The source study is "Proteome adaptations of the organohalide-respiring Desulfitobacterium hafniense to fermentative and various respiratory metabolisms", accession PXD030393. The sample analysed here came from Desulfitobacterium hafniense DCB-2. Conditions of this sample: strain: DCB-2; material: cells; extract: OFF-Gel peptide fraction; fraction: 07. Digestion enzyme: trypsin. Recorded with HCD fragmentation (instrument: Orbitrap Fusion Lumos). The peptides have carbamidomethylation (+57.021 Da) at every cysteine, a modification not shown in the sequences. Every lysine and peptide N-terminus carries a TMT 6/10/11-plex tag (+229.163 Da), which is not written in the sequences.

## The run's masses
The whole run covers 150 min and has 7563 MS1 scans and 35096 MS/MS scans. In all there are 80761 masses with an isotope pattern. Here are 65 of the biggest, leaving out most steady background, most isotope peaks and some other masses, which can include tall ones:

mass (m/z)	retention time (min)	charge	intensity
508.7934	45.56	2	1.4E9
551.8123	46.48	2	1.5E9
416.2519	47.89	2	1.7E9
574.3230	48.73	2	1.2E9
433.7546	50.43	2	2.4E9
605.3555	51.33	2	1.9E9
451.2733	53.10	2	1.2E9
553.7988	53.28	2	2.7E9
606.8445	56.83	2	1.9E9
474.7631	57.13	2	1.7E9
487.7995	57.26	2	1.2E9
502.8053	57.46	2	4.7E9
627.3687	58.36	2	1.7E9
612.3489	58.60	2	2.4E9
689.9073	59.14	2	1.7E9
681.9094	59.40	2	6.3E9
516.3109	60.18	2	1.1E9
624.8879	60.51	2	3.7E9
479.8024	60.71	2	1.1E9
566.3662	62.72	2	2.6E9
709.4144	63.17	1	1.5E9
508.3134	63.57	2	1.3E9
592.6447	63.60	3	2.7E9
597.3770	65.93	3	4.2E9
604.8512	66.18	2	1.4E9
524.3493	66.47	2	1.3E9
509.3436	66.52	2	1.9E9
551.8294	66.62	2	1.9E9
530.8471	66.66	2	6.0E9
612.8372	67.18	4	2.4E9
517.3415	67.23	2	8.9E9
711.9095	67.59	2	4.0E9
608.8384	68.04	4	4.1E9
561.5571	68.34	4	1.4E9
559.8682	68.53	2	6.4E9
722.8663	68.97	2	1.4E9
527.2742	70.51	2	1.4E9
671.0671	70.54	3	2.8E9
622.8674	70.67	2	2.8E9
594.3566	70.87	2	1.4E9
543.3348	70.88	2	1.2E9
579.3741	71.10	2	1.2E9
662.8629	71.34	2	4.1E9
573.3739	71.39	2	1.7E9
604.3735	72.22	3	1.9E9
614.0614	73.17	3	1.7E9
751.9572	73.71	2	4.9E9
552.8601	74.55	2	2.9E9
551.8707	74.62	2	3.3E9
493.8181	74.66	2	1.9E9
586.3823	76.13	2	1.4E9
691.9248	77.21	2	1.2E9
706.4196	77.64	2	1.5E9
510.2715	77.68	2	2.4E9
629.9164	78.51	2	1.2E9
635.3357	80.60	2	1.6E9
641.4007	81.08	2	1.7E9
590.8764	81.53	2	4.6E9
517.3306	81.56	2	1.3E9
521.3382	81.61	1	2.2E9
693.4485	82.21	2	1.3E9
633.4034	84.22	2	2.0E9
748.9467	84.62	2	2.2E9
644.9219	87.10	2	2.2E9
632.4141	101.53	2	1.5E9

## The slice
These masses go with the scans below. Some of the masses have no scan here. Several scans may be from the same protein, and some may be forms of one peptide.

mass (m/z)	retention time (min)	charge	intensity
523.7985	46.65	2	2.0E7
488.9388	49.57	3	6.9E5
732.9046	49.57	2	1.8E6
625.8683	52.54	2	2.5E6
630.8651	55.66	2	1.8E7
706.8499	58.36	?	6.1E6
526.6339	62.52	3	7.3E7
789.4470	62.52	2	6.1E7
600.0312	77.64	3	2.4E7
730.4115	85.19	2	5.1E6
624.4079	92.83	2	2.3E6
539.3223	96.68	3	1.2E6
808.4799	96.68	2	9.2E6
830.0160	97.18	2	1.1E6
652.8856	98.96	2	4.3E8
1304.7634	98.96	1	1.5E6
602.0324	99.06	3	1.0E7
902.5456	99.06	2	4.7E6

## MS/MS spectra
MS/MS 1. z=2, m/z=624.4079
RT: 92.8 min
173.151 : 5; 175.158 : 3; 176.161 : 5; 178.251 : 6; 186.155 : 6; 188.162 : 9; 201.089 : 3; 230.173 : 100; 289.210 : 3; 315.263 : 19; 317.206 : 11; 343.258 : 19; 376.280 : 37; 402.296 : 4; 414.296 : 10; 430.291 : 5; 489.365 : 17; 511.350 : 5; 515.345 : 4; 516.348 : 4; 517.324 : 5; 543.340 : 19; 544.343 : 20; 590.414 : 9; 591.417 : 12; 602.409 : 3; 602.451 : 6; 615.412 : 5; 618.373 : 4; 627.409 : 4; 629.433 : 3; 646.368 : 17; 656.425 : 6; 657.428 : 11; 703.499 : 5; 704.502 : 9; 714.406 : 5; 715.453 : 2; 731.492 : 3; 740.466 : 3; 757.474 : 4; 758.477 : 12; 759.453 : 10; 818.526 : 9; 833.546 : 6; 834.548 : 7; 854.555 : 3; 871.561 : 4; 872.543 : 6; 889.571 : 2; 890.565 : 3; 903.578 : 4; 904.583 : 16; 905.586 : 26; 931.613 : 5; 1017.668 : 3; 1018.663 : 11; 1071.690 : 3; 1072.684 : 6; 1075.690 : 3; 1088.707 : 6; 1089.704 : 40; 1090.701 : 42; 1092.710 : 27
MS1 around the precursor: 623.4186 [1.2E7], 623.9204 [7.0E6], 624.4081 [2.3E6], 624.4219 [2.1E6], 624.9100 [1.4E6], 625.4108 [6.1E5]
Leading candidate: SISELLK
Estimated confidence: confident, 99%
From: Diguanylate cyclase and metal dependent phosphohydrolase (Dhaf_2264, B8FST4)
Assigned peaks: 376.280 is y1 | 489.365 is y2 | 602.451 is y3 | 731.492 is y4 | 818.526 is y5 | 931.613 is y6 | 317.206 is b1 | 430.291 is b2 | 517.324 is b3 | 646.368 is b4 | 759.453 is b5 | 872.543 is b6 | 289.210 is a1 | 402.296 is a2 | 618.373 is a4 | 230.173 is cleaved tag
Probably mixed in: IAELTLK [z=2] - 414.296 is b2 | 543.340 is b3 | 590.414 is y3 | 656.425 is b4 | 703.499 is y4 | 757.474 is b5 | 903.578 is y6

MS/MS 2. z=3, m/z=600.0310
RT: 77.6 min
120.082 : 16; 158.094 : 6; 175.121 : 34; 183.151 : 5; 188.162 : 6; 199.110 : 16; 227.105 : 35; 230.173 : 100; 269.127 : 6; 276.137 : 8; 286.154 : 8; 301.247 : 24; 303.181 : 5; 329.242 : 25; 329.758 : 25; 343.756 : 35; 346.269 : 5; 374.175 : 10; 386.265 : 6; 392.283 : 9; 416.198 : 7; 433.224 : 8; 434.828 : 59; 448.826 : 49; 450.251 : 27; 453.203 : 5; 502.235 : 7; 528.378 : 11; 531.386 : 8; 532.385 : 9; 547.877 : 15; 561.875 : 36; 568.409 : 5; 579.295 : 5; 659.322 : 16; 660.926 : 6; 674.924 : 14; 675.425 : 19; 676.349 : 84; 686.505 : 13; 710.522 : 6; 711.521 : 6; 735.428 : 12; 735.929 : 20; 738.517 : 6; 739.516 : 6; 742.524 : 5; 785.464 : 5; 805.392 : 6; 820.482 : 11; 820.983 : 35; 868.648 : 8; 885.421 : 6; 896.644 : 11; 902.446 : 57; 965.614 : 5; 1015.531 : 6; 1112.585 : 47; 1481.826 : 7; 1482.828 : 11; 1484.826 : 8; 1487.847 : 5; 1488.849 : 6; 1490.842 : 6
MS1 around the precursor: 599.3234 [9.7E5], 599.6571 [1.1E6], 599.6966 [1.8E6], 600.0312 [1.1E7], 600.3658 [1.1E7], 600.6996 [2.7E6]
Leading candidate: VKPLPEPEFQR
Estimated confidence: confident, 99%
From: Uncharacterized protein (Dhaf_0658, B8FVT7)
Assigned peaks: 175.121 is y1 | 303.181 is y2 | 450.251 is y3 | 579.295 is y4 | 676.349 is y5 | 805.392 is y6 | 902.446 is y7 | 1015.531 is y8 | 1112.585 is y9 | 735.428 is y10 2+ | 329.242 is b1 | 686.505 is b2 | 343.756 is b2 2+ | 392.283 is b3 2+ | 896.644 is b4 | 448.826 is b4 2+ | 561.875 is b6 2+ | 674.924 is b8 2+ | 158.094 is y1-NH3 | 286.154 is y2-NH3 | 433.224 is y3-NH3 | 659.322 is y5-NH3 | 885.421 is y7-NH3 | 301.247 is a1 | 868.648 is a4 | 199.110 is int PE-CO | 227.105 is int PE | 276.137 is int FQ | 374.175 is int PEF | 453.203 is int PEPE | 502.235 is int PEFQ | 568.409 is int KPL | 120.082 is imm(F) | 230.173 is cleaved tag | 675.425 is b8 2+ 13C | 735.929 is y10 2+ 13C

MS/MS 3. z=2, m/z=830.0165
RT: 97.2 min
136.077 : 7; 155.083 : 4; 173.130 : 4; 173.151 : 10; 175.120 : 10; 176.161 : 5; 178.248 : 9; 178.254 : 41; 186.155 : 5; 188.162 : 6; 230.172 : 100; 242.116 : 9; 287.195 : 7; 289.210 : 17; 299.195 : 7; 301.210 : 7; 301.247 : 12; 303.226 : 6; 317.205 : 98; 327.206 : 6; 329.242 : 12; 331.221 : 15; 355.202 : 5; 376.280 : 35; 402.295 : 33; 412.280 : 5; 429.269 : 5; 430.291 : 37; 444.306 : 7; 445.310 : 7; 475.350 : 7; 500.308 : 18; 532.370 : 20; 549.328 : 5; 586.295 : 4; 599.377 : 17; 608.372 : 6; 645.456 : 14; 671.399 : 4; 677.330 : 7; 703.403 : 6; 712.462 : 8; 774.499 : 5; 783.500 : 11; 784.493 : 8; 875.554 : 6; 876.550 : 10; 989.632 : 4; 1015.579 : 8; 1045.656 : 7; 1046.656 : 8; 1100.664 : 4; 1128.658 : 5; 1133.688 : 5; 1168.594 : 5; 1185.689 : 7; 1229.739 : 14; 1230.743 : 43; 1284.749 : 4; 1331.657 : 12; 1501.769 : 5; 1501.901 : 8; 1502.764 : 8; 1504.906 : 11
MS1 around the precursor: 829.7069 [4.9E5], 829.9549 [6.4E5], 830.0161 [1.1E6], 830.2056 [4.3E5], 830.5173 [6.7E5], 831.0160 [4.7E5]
Leading candidate: SIPSGLTELGVK
Estimated confidence: confident, 99%
From: Iron-containing alcohol dehydrogenase (Dhaf_0514, B8FUT5)
Assigned peaks: 376.280 is y1 | 475.350 is y2 | 532.370 is y3 | 645.456 is y4 | 774.499 is y5 | 875.554 is y6 | 1045.656 is y8 | 1229.739 is y10 | 317.205 is b1 | 430.291 is b2 | 671.399 is b5 | 429.269 is y6-H2O 2+ | 412.280 is b2-H2O | 289.210 is a1 | 402.295 is a2 | 242.116 is int PSG | 355.202 is int IPSG | 230.172 is cleaved tag | 1046.656 is y8 13C

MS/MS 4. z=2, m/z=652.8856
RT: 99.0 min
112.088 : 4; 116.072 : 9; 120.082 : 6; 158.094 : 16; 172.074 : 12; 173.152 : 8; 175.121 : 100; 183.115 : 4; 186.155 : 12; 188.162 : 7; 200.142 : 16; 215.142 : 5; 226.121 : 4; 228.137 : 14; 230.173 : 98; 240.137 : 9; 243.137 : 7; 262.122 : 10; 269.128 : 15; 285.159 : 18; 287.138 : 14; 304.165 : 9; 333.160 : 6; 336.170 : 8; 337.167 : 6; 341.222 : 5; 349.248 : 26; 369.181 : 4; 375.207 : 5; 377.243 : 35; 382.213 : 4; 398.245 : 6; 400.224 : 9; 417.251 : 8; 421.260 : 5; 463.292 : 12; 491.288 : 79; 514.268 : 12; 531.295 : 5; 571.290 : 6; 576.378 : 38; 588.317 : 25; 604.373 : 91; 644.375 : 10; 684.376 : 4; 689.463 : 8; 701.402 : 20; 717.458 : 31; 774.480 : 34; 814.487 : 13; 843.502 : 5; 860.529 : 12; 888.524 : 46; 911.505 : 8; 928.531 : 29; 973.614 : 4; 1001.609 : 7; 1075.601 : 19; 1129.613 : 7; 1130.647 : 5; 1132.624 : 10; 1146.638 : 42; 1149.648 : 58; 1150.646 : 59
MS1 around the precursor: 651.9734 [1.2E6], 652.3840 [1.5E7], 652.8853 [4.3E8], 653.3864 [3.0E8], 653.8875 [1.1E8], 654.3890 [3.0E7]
Leading candidate: FNLIGNLER
Estimated confidence: confident, 99%
From: Iron-containing alcohol dehydrogenase (Dhaf_0514, B8FUT5)
Assigned peaks: 175.121 is y1 | 304.165 is y2 | 417.251 is y3 | 531.295 is y4 | 588.317 is y5 | 701.402 is y6 | 814.487 is y7 | 928.531 is y8 | 377.243 is b1 | 491.288 is b2 | 604.373 is b3 | 717.458 is b4 | 774.480 is b5 | 888.524 is b6 | 1001.609 is b7 | 1130.647 is b8 | 158.094 is y1-NH3 | 287.138 is y2-NH3 | 400.224 is y3-NH3 | 514.268 is y4-NH3 | 571.290 is y5-NH3 | 684.376 is y6-NH3 | 911.505 is y8-NH3 | 349.248 is a1 | 463.292 is a2 | 576.378 is a3 | 689.463 is a4 | 860.529 is a6 | 973.614 is a7 | 644.375 is precursor-NH3 2+ | 172.074 is int GN | 200.142 is int NL-CO | 215.142 is int LE-CO | 228.137 is int NL | 243.137 is int LE | 285.159 is int IGN | 341.222 is int NLI | 398.245 is int NLIG | 112.088 is imm(R-NH3) | 120.082 is imm(F) | 230.173 is cleaved tag

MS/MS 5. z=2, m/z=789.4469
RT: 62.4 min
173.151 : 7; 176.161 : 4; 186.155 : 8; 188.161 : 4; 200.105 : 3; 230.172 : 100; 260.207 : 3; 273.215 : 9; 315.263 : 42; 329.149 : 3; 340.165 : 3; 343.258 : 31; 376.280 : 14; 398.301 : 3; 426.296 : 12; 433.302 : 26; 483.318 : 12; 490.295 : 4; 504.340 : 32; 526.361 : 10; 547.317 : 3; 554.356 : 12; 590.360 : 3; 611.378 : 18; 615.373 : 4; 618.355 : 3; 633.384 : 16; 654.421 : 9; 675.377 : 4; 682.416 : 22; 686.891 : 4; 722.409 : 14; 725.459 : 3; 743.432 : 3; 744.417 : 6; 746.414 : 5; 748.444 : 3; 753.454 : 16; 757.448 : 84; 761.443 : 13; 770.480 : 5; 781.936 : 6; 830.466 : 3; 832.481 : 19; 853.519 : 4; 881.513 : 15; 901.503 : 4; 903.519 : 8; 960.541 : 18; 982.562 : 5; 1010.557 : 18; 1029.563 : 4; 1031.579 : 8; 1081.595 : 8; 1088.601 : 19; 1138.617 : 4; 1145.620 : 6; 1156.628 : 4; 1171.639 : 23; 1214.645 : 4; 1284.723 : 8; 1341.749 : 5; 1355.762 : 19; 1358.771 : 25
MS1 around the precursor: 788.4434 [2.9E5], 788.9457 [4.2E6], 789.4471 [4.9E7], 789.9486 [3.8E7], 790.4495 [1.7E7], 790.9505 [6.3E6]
Leading candidate: LM(ox)GAGAAQEAGK
Estimated confidence: confident, 99%
From: Iron-containing alcohol dehydrogenase (Dhaf_0514, B8FUT5)
Assigned peaks: 376.280 is y1 | 433.302 is y2 | 504.340 is y3 | 633.384 is y4 | 761.443 is y5 | 832.481 is y6 | 903.519 is y7 | 960.541 is y8 | 1031.579 is y9 | 1088.601 is y10 | 343.258 is b1 | 490.295 is b2 | 547.317 is b3 | 618.355 is b4 | 675.377 is b5 | 746.414 is b6 | 615.373 is y4-H2O | 743.432 is y5-H2O | 744.417 is y5-NH3 | 1171.639 is y11-CH4SO | 426.296 is b2-CH4SO | 483.318 is b3-CH4SO | 554.356 is b4-CH4SO | 611.378 is b5-CH4SO | 682.416 is b6-CH4SO | 753.454 is b7-CH4SO | 881.513 is b8-CH4SO | 1010.557 is b9-CH4SO | 1081.595 is b10-CH4SO | 1138.617 is b11-CH4SO | 315.263 is a1 | 590.360 is a4 | 757.448 is precursor-CH4SO 2+ | 200.105 is int AGA | 329.149 is int AQE | 230.172 is cleaved tag

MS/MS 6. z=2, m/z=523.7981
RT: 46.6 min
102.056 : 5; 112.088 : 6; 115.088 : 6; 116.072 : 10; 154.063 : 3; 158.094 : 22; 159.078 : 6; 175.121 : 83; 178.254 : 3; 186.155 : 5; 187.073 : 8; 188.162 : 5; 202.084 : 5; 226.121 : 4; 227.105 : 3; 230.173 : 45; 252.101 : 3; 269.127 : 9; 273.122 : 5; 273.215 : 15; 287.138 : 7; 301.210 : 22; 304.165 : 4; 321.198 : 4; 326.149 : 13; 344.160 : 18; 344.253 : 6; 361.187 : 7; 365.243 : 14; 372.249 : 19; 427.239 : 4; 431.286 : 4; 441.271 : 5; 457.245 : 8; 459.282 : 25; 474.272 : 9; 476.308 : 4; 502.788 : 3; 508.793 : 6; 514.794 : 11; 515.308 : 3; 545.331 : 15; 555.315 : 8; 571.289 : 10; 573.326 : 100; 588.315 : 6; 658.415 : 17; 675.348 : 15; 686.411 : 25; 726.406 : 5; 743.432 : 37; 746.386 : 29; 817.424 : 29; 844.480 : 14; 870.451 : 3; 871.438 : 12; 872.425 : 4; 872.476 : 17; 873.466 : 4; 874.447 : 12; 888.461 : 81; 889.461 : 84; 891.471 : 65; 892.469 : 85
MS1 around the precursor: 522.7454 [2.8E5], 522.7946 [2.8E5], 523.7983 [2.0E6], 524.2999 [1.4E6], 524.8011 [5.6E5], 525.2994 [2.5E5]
Leading candidate: AASNLGER
Estimated confidence: confident, 99%
From: inorganic diphosphatase (Dhaf_1515, B8FP42)
Assigned peaks: 175.121 is y1 | 304.165 is y2 | 361.187 is y3 | 474.272 is y4 | 588.315 is y5 | 675.348 is y6 | 746.386 is y7 | 301.210 is b1 | 372.249 is b2 | 459.282 is b3 | 573.326 is b4 | 686.411 is b5 | 743.432 is b6 | 872.476 is b7 | 158.094 is y1-NH3 | 287.138 is y2-NH3 | 344.160 is y3-NH3 | 457.245 is y4-NH3 | 571.289 is y5-NH3 | 441.271 is b3-H2O | 555.315 is b4-H2O | 726.406 is b6-NH3 | 273.215 is a1 | 344.253 is a2 | 431.286 is a3 | 545.331 is a4 | 658.415 is a5 | 844.480 is a7 | 514.794 is precursor-H2O 2+ | 159.078 is int AS | 187.073 is int GE | 202.084 is int SN | 273.122 is int ASN | 102.056 is imm(E) | 112.088 is imm(R-NH3) | 230.173 is cleaved tag

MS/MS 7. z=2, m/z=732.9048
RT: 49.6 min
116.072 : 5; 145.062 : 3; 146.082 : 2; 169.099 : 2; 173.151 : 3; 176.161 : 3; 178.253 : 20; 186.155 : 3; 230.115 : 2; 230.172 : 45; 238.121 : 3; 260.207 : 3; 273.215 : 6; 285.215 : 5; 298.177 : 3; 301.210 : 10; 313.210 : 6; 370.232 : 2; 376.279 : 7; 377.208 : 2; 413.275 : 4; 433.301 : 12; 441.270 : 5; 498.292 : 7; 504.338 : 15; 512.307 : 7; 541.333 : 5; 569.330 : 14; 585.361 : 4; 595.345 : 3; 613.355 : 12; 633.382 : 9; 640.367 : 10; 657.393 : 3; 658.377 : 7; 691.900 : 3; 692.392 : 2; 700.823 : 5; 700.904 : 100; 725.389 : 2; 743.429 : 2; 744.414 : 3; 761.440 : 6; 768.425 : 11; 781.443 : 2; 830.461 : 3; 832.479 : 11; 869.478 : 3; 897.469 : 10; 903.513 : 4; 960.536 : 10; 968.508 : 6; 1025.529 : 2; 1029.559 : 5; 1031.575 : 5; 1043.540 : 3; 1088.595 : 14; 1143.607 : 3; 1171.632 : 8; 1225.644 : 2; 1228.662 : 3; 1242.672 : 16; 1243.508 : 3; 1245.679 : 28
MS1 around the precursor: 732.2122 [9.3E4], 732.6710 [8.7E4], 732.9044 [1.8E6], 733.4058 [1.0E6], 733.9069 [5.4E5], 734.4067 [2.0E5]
Compared with scan 5, this peptide measures about 113.08 Da lighter. Recurring here: that scan's y3, y4, y5, y6, y7, y8, y9 and y10. Shifted by that mass: scan 5's b2 to 377.208 (b1 here).
Leading candidate: M(ox)GAGAAQEAGK
Estimated confidence: confident, 99%
From: Iron-containing alcohol dehydrogenase (Dhaf_0514, B8FUT5)
Assigned peaks: 376.279 is y1 | 433.301 is y2 | 504.338 is y3 | 633.382 is y4 | 761.440 is y5 | 832.479 is y6 | 903.513 is y7 | 960.536 is y8 | 1031.575 is y9 | 1088.595 is y10 | 377.208 is b1 | 743.429 is y5-H2O | 744.414 is y5-NH3 | 370.232 is b2-CH4SO | 441.270 is b3-CH4SO | 498.292 is b4-CH4SO | 569.330 is b5-CH4SO | 640.367 is b6-CH4SO | 768.425 is b7-CH4SO | 897.469 is b8-CH4SO | 968.508 is b9-CH4SO | 1025.529 is b10-CH4SO | 700.904 is precursor-CH4SO 2+ | 230.172 is cleaved tag

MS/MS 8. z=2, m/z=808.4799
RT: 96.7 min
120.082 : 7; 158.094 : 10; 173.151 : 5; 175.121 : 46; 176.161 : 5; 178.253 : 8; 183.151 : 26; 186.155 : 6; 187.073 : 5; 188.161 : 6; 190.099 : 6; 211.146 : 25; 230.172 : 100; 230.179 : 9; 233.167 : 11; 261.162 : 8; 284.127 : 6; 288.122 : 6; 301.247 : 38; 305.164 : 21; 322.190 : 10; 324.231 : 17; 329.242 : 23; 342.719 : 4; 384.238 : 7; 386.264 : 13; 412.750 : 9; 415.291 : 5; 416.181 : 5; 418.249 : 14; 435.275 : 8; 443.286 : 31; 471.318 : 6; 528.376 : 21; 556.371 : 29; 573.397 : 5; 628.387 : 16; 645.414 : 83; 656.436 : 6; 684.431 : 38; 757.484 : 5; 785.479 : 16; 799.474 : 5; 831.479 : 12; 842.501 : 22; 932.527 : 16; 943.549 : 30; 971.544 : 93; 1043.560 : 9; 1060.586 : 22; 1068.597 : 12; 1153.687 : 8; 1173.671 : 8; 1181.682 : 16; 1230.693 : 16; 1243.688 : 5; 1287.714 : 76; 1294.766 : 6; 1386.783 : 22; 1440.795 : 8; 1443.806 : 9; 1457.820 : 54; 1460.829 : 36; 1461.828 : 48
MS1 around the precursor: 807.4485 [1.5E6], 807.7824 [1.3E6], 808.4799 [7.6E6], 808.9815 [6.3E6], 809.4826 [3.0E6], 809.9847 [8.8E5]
Leading candidate: VGGIQTGEPILFR
Estimated confidence: confident, 99%
From: inorganic diphosphatase (Dhaf_1515, B8FP42)
Assigned peaks: 175.121 is y1 | 322.190 is y2 | 435.275 is y3 | 645.414 is y5 | 831.479 is y7 | 932.527 is y8 | 1060.586 is y9 | 1173.671 is y10 | 1230.693 is y11 | 1287.714 is y12 | 329.242 is b1 | 386.264 is b2 | 443.286 is b3 | 556.371 is b4 | 684.431 is b5 | 785.479 is b6 | 842.501 is b7 | 971.544 is b8 | 1068.597 is b9 | 1181.682 is b10 | 1294.766 is b11 | 158.094 is y1-NH3 | 305.164 is y2-NH3 | 418.249 is y3-NH3 | 628.387 is y5-NH3 | 1043.560 is y9-NH3 | 301.247 is a1 | 415.291 is a3 | 528.376 is a4 | 656.436 is a5 | 757.484 is a6 | 943.549 is a8 | 1153.687 is a10 | 799.474 is precursor-H2O 2+ | 183.151 is int PI-CO | 187.073 is int GE | 211.146 is int PI | 233.167 is int LF-CO | 261.162 is int LF | 284.127 is int GEP | 288.122 is int TGE | 324.231 is int PIL | 416.181 is int QTGE | 120.082 is imm(F) | 230.172 is cleaved tag

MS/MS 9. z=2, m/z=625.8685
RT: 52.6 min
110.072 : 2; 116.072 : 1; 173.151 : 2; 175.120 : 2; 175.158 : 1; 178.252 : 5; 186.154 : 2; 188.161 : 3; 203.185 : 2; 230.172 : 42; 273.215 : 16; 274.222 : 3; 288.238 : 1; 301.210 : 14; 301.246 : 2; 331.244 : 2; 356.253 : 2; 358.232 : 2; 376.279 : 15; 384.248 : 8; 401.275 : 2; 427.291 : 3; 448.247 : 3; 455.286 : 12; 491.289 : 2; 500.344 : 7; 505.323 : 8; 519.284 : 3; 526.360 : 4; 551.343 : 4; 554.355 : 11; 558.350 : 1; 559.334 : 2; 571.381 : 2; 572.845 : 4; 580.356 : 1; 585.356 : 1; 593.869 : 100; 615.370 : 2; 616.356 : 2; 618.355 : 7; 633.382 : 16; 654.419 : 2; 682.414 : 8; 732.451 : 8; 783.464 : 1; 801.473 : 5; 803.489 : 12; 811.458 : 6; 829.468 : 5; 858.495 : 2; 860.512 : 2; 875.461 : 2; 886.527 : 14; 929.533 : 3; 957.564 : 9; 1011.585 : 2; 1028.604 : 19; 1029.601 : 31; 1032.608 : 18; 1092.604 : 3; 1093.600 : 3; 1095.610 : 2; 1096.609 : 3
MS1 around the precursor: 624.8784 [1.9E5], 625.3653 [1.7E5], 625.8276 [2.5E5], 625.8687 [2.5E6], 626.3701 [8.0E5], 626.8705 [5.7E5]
Leading candidate: AM(ox)AVQEK
Estimated confidence: confident, 99%
From: Diguanylate cyclase and metal dependent phosphohydrolase (Dhaf_2264, B8FST4)
Assigned peaks: 376.279 is y1 | 505.323 is y2 | 633.382 is y3 | 732.451 is y4 | 803.489 is y5 | 301.210 is b1 | 448.247 is b2 | 519.284 is b3 | 618.355 is b4 | 875.461 is b6 | 615.370 is y3-H2O | 616.356 is y3-NH3 | 886.527 is y6-CH4SO | 384.248 is b2-CH4SO | 455.286 is b3-CH4SO | 554.355 is b4-CH4SO | 682.414 is b5-CH4SO | 811.458 is b6-CH4SO | 273.215 is a1 | 491.289 is a3 | 593.869 is precursor-CH4SO 2+ | 230.172 is cleaved tag

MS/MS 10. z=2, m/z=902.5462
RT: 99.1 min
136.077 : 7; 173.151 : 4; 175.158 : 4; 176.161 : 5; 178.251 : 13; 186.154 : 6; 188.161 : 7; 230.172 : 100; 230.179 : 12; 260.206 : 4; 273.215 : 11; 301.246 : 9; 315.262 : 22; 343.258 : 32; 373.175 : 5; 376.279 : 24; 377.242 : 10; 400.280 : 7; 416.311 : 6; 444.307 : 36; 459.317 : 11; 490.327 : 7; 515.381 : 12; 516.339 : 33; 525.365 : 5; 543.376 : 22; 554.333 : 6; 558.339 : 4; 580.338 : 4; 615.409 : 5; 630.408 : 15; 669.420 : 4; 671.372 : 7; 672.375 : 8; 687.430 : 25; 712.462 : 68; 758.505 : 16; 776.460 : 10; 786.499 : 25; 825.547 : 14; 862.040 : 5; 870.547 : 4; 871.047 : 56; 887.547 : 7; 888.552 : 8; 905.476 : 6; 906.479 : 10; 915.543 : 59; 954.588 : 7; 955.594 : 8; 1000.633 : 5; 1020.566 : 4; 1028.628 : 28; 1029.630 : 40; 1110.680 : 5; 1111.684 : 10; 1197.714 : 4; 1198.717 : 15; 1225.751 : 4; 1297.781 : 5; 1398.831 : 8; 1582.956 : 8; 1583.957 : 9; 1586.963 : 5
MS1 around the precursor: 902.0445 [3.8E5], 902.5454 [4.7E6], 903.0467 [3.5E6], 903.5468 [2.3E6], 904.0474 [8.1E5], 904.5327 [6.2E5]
Leading candidate: LTVSGVELPVGM(ox)K
Estimated confidence: confident, 99%
From: Phospho-2-dehydro-3-deoxyheptonate aldolase (Dhaf_2517, B8FUD1)
Assigned peaks: 376.279 is y1 | 580.338 is y3 | 776.460 is y5 | 343.258 is b1 | 444.307 is b2 | 543.376 is b3 | 630.408 is b4 | 687.430 is b5 | 786.499 is b6 | 915.543 is b7 | 1028.628 is b8 | 459.317 is y2-CH4SO | 516.339 is y3-CH4SO | 615.409 is y4-CH4SO | 712.462 is y5-CH4SO | 825.547 is y6-CH4SO | 954.588 is y7-CH4SO | 1110.680 is y9-CH4SO | 1197.714 is y10-CH4SO | 525.365 is b3-H2O | 669.420 is b5-H2O | 315.262 is a1 | 416.311 is a2 | 515.381 is a3 | 758.505 is a6 | 887.547 is a7 | 1000.633 is a8 | 870.547 is precursor-CH4SO 2+ | 373.175 is int SGVE | 230.172 is cleaved tag | 888.552 is a7 13C | 955.594 is y7-CH4SO 13C

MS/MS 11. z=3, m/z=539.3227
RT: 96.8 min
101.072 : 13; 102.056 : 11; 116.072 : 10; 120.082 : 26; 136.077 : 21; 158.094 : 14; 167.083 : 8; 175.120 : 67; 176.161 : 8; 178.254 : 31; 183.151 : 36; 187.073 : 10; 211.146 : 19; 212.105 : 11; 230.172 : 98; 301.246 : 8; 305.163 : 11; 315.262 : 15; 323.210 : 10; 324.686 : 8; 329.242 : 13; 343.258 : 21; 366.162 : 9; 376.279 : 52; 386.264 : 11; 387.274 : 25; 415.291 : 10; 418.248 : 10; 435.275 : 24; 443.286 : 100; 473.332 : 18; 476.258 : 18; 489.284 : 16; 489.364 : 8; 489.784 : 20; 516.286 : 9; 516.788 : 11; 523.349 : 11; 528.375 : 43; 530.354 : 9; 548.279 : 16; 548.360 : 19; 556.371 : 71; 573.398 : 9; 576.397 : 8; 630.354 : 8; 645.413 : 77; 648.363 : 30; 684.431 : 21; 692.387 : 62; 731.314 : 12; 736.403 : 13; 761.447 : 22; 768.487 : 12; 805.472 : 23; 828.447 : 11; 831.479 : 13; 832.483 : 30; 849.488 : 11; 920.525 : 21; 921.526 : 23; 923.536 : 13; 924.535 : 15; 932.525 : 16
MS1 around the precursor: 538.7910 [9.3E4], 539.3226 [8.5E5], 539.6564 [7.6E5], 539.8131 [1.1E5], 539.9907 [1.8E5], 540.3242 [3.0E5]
The same neutral mass as scan 8, in a different charge state and at about the same time. Shared peaks include scan 8's b3, b4, b5, y1, y3, y5, y7 and y8.
Leading candidate: VGGIQTGEPILFR
Estimated confidence: confident, 99%
From: inorganic diphosphatase (Dhaf_1515, B8FP42)
Assigned peaks: 175.120 is y1 | 435.275 is y3 | 548.360 is y4 | 645.413 is y5 | 323.210 is y5 2+ | 831.479 is y7 | 932.525 is y8 | 329.242 is b1 | 386.264 is b2 | 443.286 is b3 | 556.371 is b4 | 684.431 is b5 | 158.094 is y1-NH3 | 305.163 is y2-NH3 | 418.248 is y3-NH3 | 301.246 is a1 | 415.291 is a3 | 528.375 is a4 | 101.072 is imm(Q) | 102.056 is imm(E) | 120.082 is imm(F) | 230.172 is cleaved tag
Probably mixed in: LFSDLVR [z=2] - 387.274 is y3 | 692.387 is b4 | 736.403 is y6 | 805.472 is b5

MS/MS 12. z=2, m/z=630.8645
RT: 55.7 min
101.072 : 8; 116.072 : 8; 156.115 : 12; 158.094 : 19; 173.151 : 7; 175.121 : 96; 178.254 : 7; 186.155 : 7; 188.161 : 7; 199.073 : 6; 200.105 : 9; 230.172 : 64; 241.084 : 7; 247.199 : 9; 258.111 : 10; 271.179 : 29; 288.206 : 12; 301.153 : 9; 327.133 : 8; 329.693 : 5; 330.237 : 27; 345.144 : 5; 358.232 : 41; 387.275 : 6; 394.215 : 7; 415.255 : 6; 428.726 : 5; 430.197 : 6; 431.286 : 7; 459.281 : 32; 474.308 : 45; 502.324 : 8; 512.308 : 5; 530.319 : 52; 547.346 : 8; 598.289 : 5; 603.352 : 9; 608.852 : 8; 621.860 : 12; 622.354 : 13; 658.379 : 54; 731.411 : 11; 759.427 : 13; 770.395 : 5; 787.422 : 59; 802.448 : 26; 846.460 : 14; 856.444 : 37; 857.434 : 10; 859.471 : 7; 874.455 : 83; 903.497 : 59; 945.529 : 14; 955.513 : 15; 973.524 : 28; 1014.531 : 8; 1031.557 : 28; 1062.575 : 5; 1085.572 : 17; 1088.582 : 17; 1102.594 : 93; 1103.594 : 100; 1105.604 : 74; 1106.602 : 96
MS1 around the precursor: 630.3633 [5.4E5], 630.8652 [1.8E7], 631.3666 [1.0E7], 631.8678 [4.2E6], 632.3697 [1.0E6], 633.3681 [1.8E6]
Leading candidate: QTAQESVLR
Estimated confidence: confident, 99%
From: inorganic diphosphatase (Dhaf_1515, B8FP42)
Assigned peaks: 175.121 is y1 | 288.206 is y2 | 387.275 is y3 | 474.308 is y4 | 603.352 is y5 | 731.411 is y6 | 802.448 is y7 | 903.497 is y8 | 358.232 is b1 | 459.281 is b2 | 530.319 is b3 | 658.379 is b4 | 787.422 is b5 | 874.455 is b6 | 973.524 is b7 | 158.094 is y1-NH3 | 271.179 is y2-NH3 | 512.308 is b3-H2O | 770.395 is b5-NH3 | 856.444 is b6-H2O | 857.434 is b6-NH3 | 955.513 is b7-H2O | 330.237 is a1 | 431.286 is a2 | 502.324 is a3 | 759.427 is a5 | 846.460 is a6 | 945.529 is a7 | 621.860 is precursor-H2O 2+ | 622.354 is precursor-NH3 2+ | 200.105 is int AQ | 258.111 is int QE | 301.153 is int TAQ | 327.133 is int QES-H2O | 345.144 is int QES | 430.197 is int TAQE | 101.072 is imm(Q) | 230.172 is cleaved tag

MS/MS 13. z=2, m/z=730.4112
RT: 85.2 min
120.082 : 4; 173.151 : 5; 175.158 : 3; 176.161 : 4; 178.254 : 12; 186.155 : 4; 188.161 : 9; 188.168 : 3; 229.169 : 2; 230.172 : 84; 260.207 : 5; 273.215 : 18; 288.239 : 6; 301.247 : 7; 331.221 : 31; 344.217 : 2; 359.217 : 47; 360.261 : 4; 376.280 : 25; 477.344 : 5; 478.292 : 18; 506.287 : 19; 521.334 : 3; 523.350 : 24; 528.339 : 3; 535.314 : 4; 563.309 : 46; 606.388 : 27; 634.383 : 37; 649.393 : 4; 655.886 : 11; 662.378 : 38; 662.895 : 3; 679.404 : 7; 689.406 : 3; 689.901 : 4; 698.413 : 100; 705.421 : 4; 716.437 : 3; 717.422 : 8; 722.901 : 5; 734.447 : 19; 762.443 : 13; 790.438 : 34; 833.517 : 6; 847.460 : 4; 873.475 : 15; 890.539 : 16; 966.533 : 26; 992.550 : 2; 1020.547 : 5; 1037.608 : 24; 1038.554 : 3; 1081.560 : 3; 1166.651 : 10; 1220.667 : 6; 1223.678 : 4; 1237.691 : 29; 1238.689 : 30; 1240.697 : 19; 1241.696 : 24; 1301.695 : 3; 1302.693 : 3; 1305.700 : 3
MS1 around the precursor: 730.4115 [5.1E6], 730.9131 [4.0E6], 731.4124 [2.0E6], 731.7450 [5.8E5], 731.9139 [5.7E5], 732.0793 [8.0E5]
Leading candidate: EFGVQM(ox)FK
Estimated confidence: confident, 99%
From: inorganic diphosphatase (Dhaf_1515, B8FP42)
Assigned peaks: 376.280 is y1 | 523.350 is y2 | 359.217 is b1 | 506.287 is b2 | 563.309 is b3 | 662.378 is b4 | 790.438 is b5 | 606.388 is y3-CH4SO | 734.447 is y4-CH4SO | 833.517 is y5-CH4SO | 890.539 is y6-CH4SO | 1037.608 is y7-CH4SO | 873.475 is b6-CH4SO | 1020.547 is b7-CH4SO | 331.221 is a1 | 478.292 is a2 | 535.314 is a3 | 634.383 is a4 | 762.443 is a5 | 698.413 is precursor-CH4SO 2+ | 120.082 is imm(F) | 230.172 is cleaved tag

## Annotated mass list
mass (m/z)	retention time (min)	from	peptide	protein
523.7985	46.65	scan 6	AASNLGER	inorganic diphosphatase (B8FP42)
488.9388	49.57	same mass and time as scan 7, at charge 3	M(ox)GAGAAQEAGK	Iron-containing alcohol dehydrogenase (B8FUT5)
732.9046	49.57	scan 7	M(ox)GAGAAQEAGK	Iron-containing alcohol dehydrogenase (B8FUT5)
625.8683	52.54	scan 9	AM(ox)AVQEK	Diguanylate cyclase and metal dependent phosphohydrolase (B8FST4)
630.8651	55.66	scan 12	QTAQESVLR	inorganic diphosphatase (B8FP42)
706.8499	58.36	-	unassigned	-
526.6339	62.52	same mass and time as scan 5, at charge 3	LM(ox)GAGAAQEAGK	Iron-containing alcohol dehydrogenase (B8FUT5)
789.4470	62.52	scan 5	LM(ox)GAGAAQEAGK	Iron-containing alcohol dehydrogenase (B8FUT5)
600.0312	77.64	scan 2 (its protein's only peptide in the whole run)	VKPLPEPEFQR	Uncharacterized protein (B8FVT7) (rests on one peptide)
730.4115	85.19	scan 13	EFGVQM(ox)FK	inorganic diphosphatase (B8FP42)
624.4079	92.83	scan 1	SISELLK	Diguanylate cyclase and metal dependent phosphohydrolase (B8FST4)
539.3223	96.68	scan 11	VGGIQTGEPILFR	inorganic diphosphatase (B8FP42)
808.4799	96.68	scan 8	VGGIQTGEPILFR	inorganic diphosphatase (B8FP42)
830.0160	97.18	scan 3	SIPSGLTELGVK	Iron-containing alcohol dehydrogenase (B8FUT5)
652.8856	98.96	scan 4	FNLIGNLER	Iron-containing alcohol dehydrogenase (B8FUT5)
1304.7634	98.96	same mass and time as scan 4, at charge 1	FNLIGNLER	Iron-containing alcohol dehydrogenase (B8FUT5)
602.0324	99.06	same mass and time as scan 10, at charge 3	LTVSGVELPVGM(ox)K	Phospho-2-dehydro-3-deoxyheptonate aldolase (B8FUD1)
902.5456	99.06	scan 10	LTVSGVELPVGM(ox)K	Phospho-2-dehydro-3-deoxyheptonate aldolase (B8FUD1)

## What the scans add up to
- Scans 1 and 9: 2 peptides of Diguanylate cyclase and metal dependent phosphohydrolase (Dhaf_2264, B8FST4). These scans cover residues 476-482 and 503-509 of its 719 residues.
- Scans 3, 4, 5 and 7: 4 peptides of Iron-containing alcohol dehydrogenase (Dhaf_0514, B8FUT5). These scans cover residues 17-28, 295-303 and 339-350 of its 387 residues.
- Scans 6, 8, 11, 12 and 13: 4 peptides of inorganic diphosphatase (Dhaf_1515, B8FP42). These scans cover residues 190-198, 335-347 and 414-429 of its 544 residues.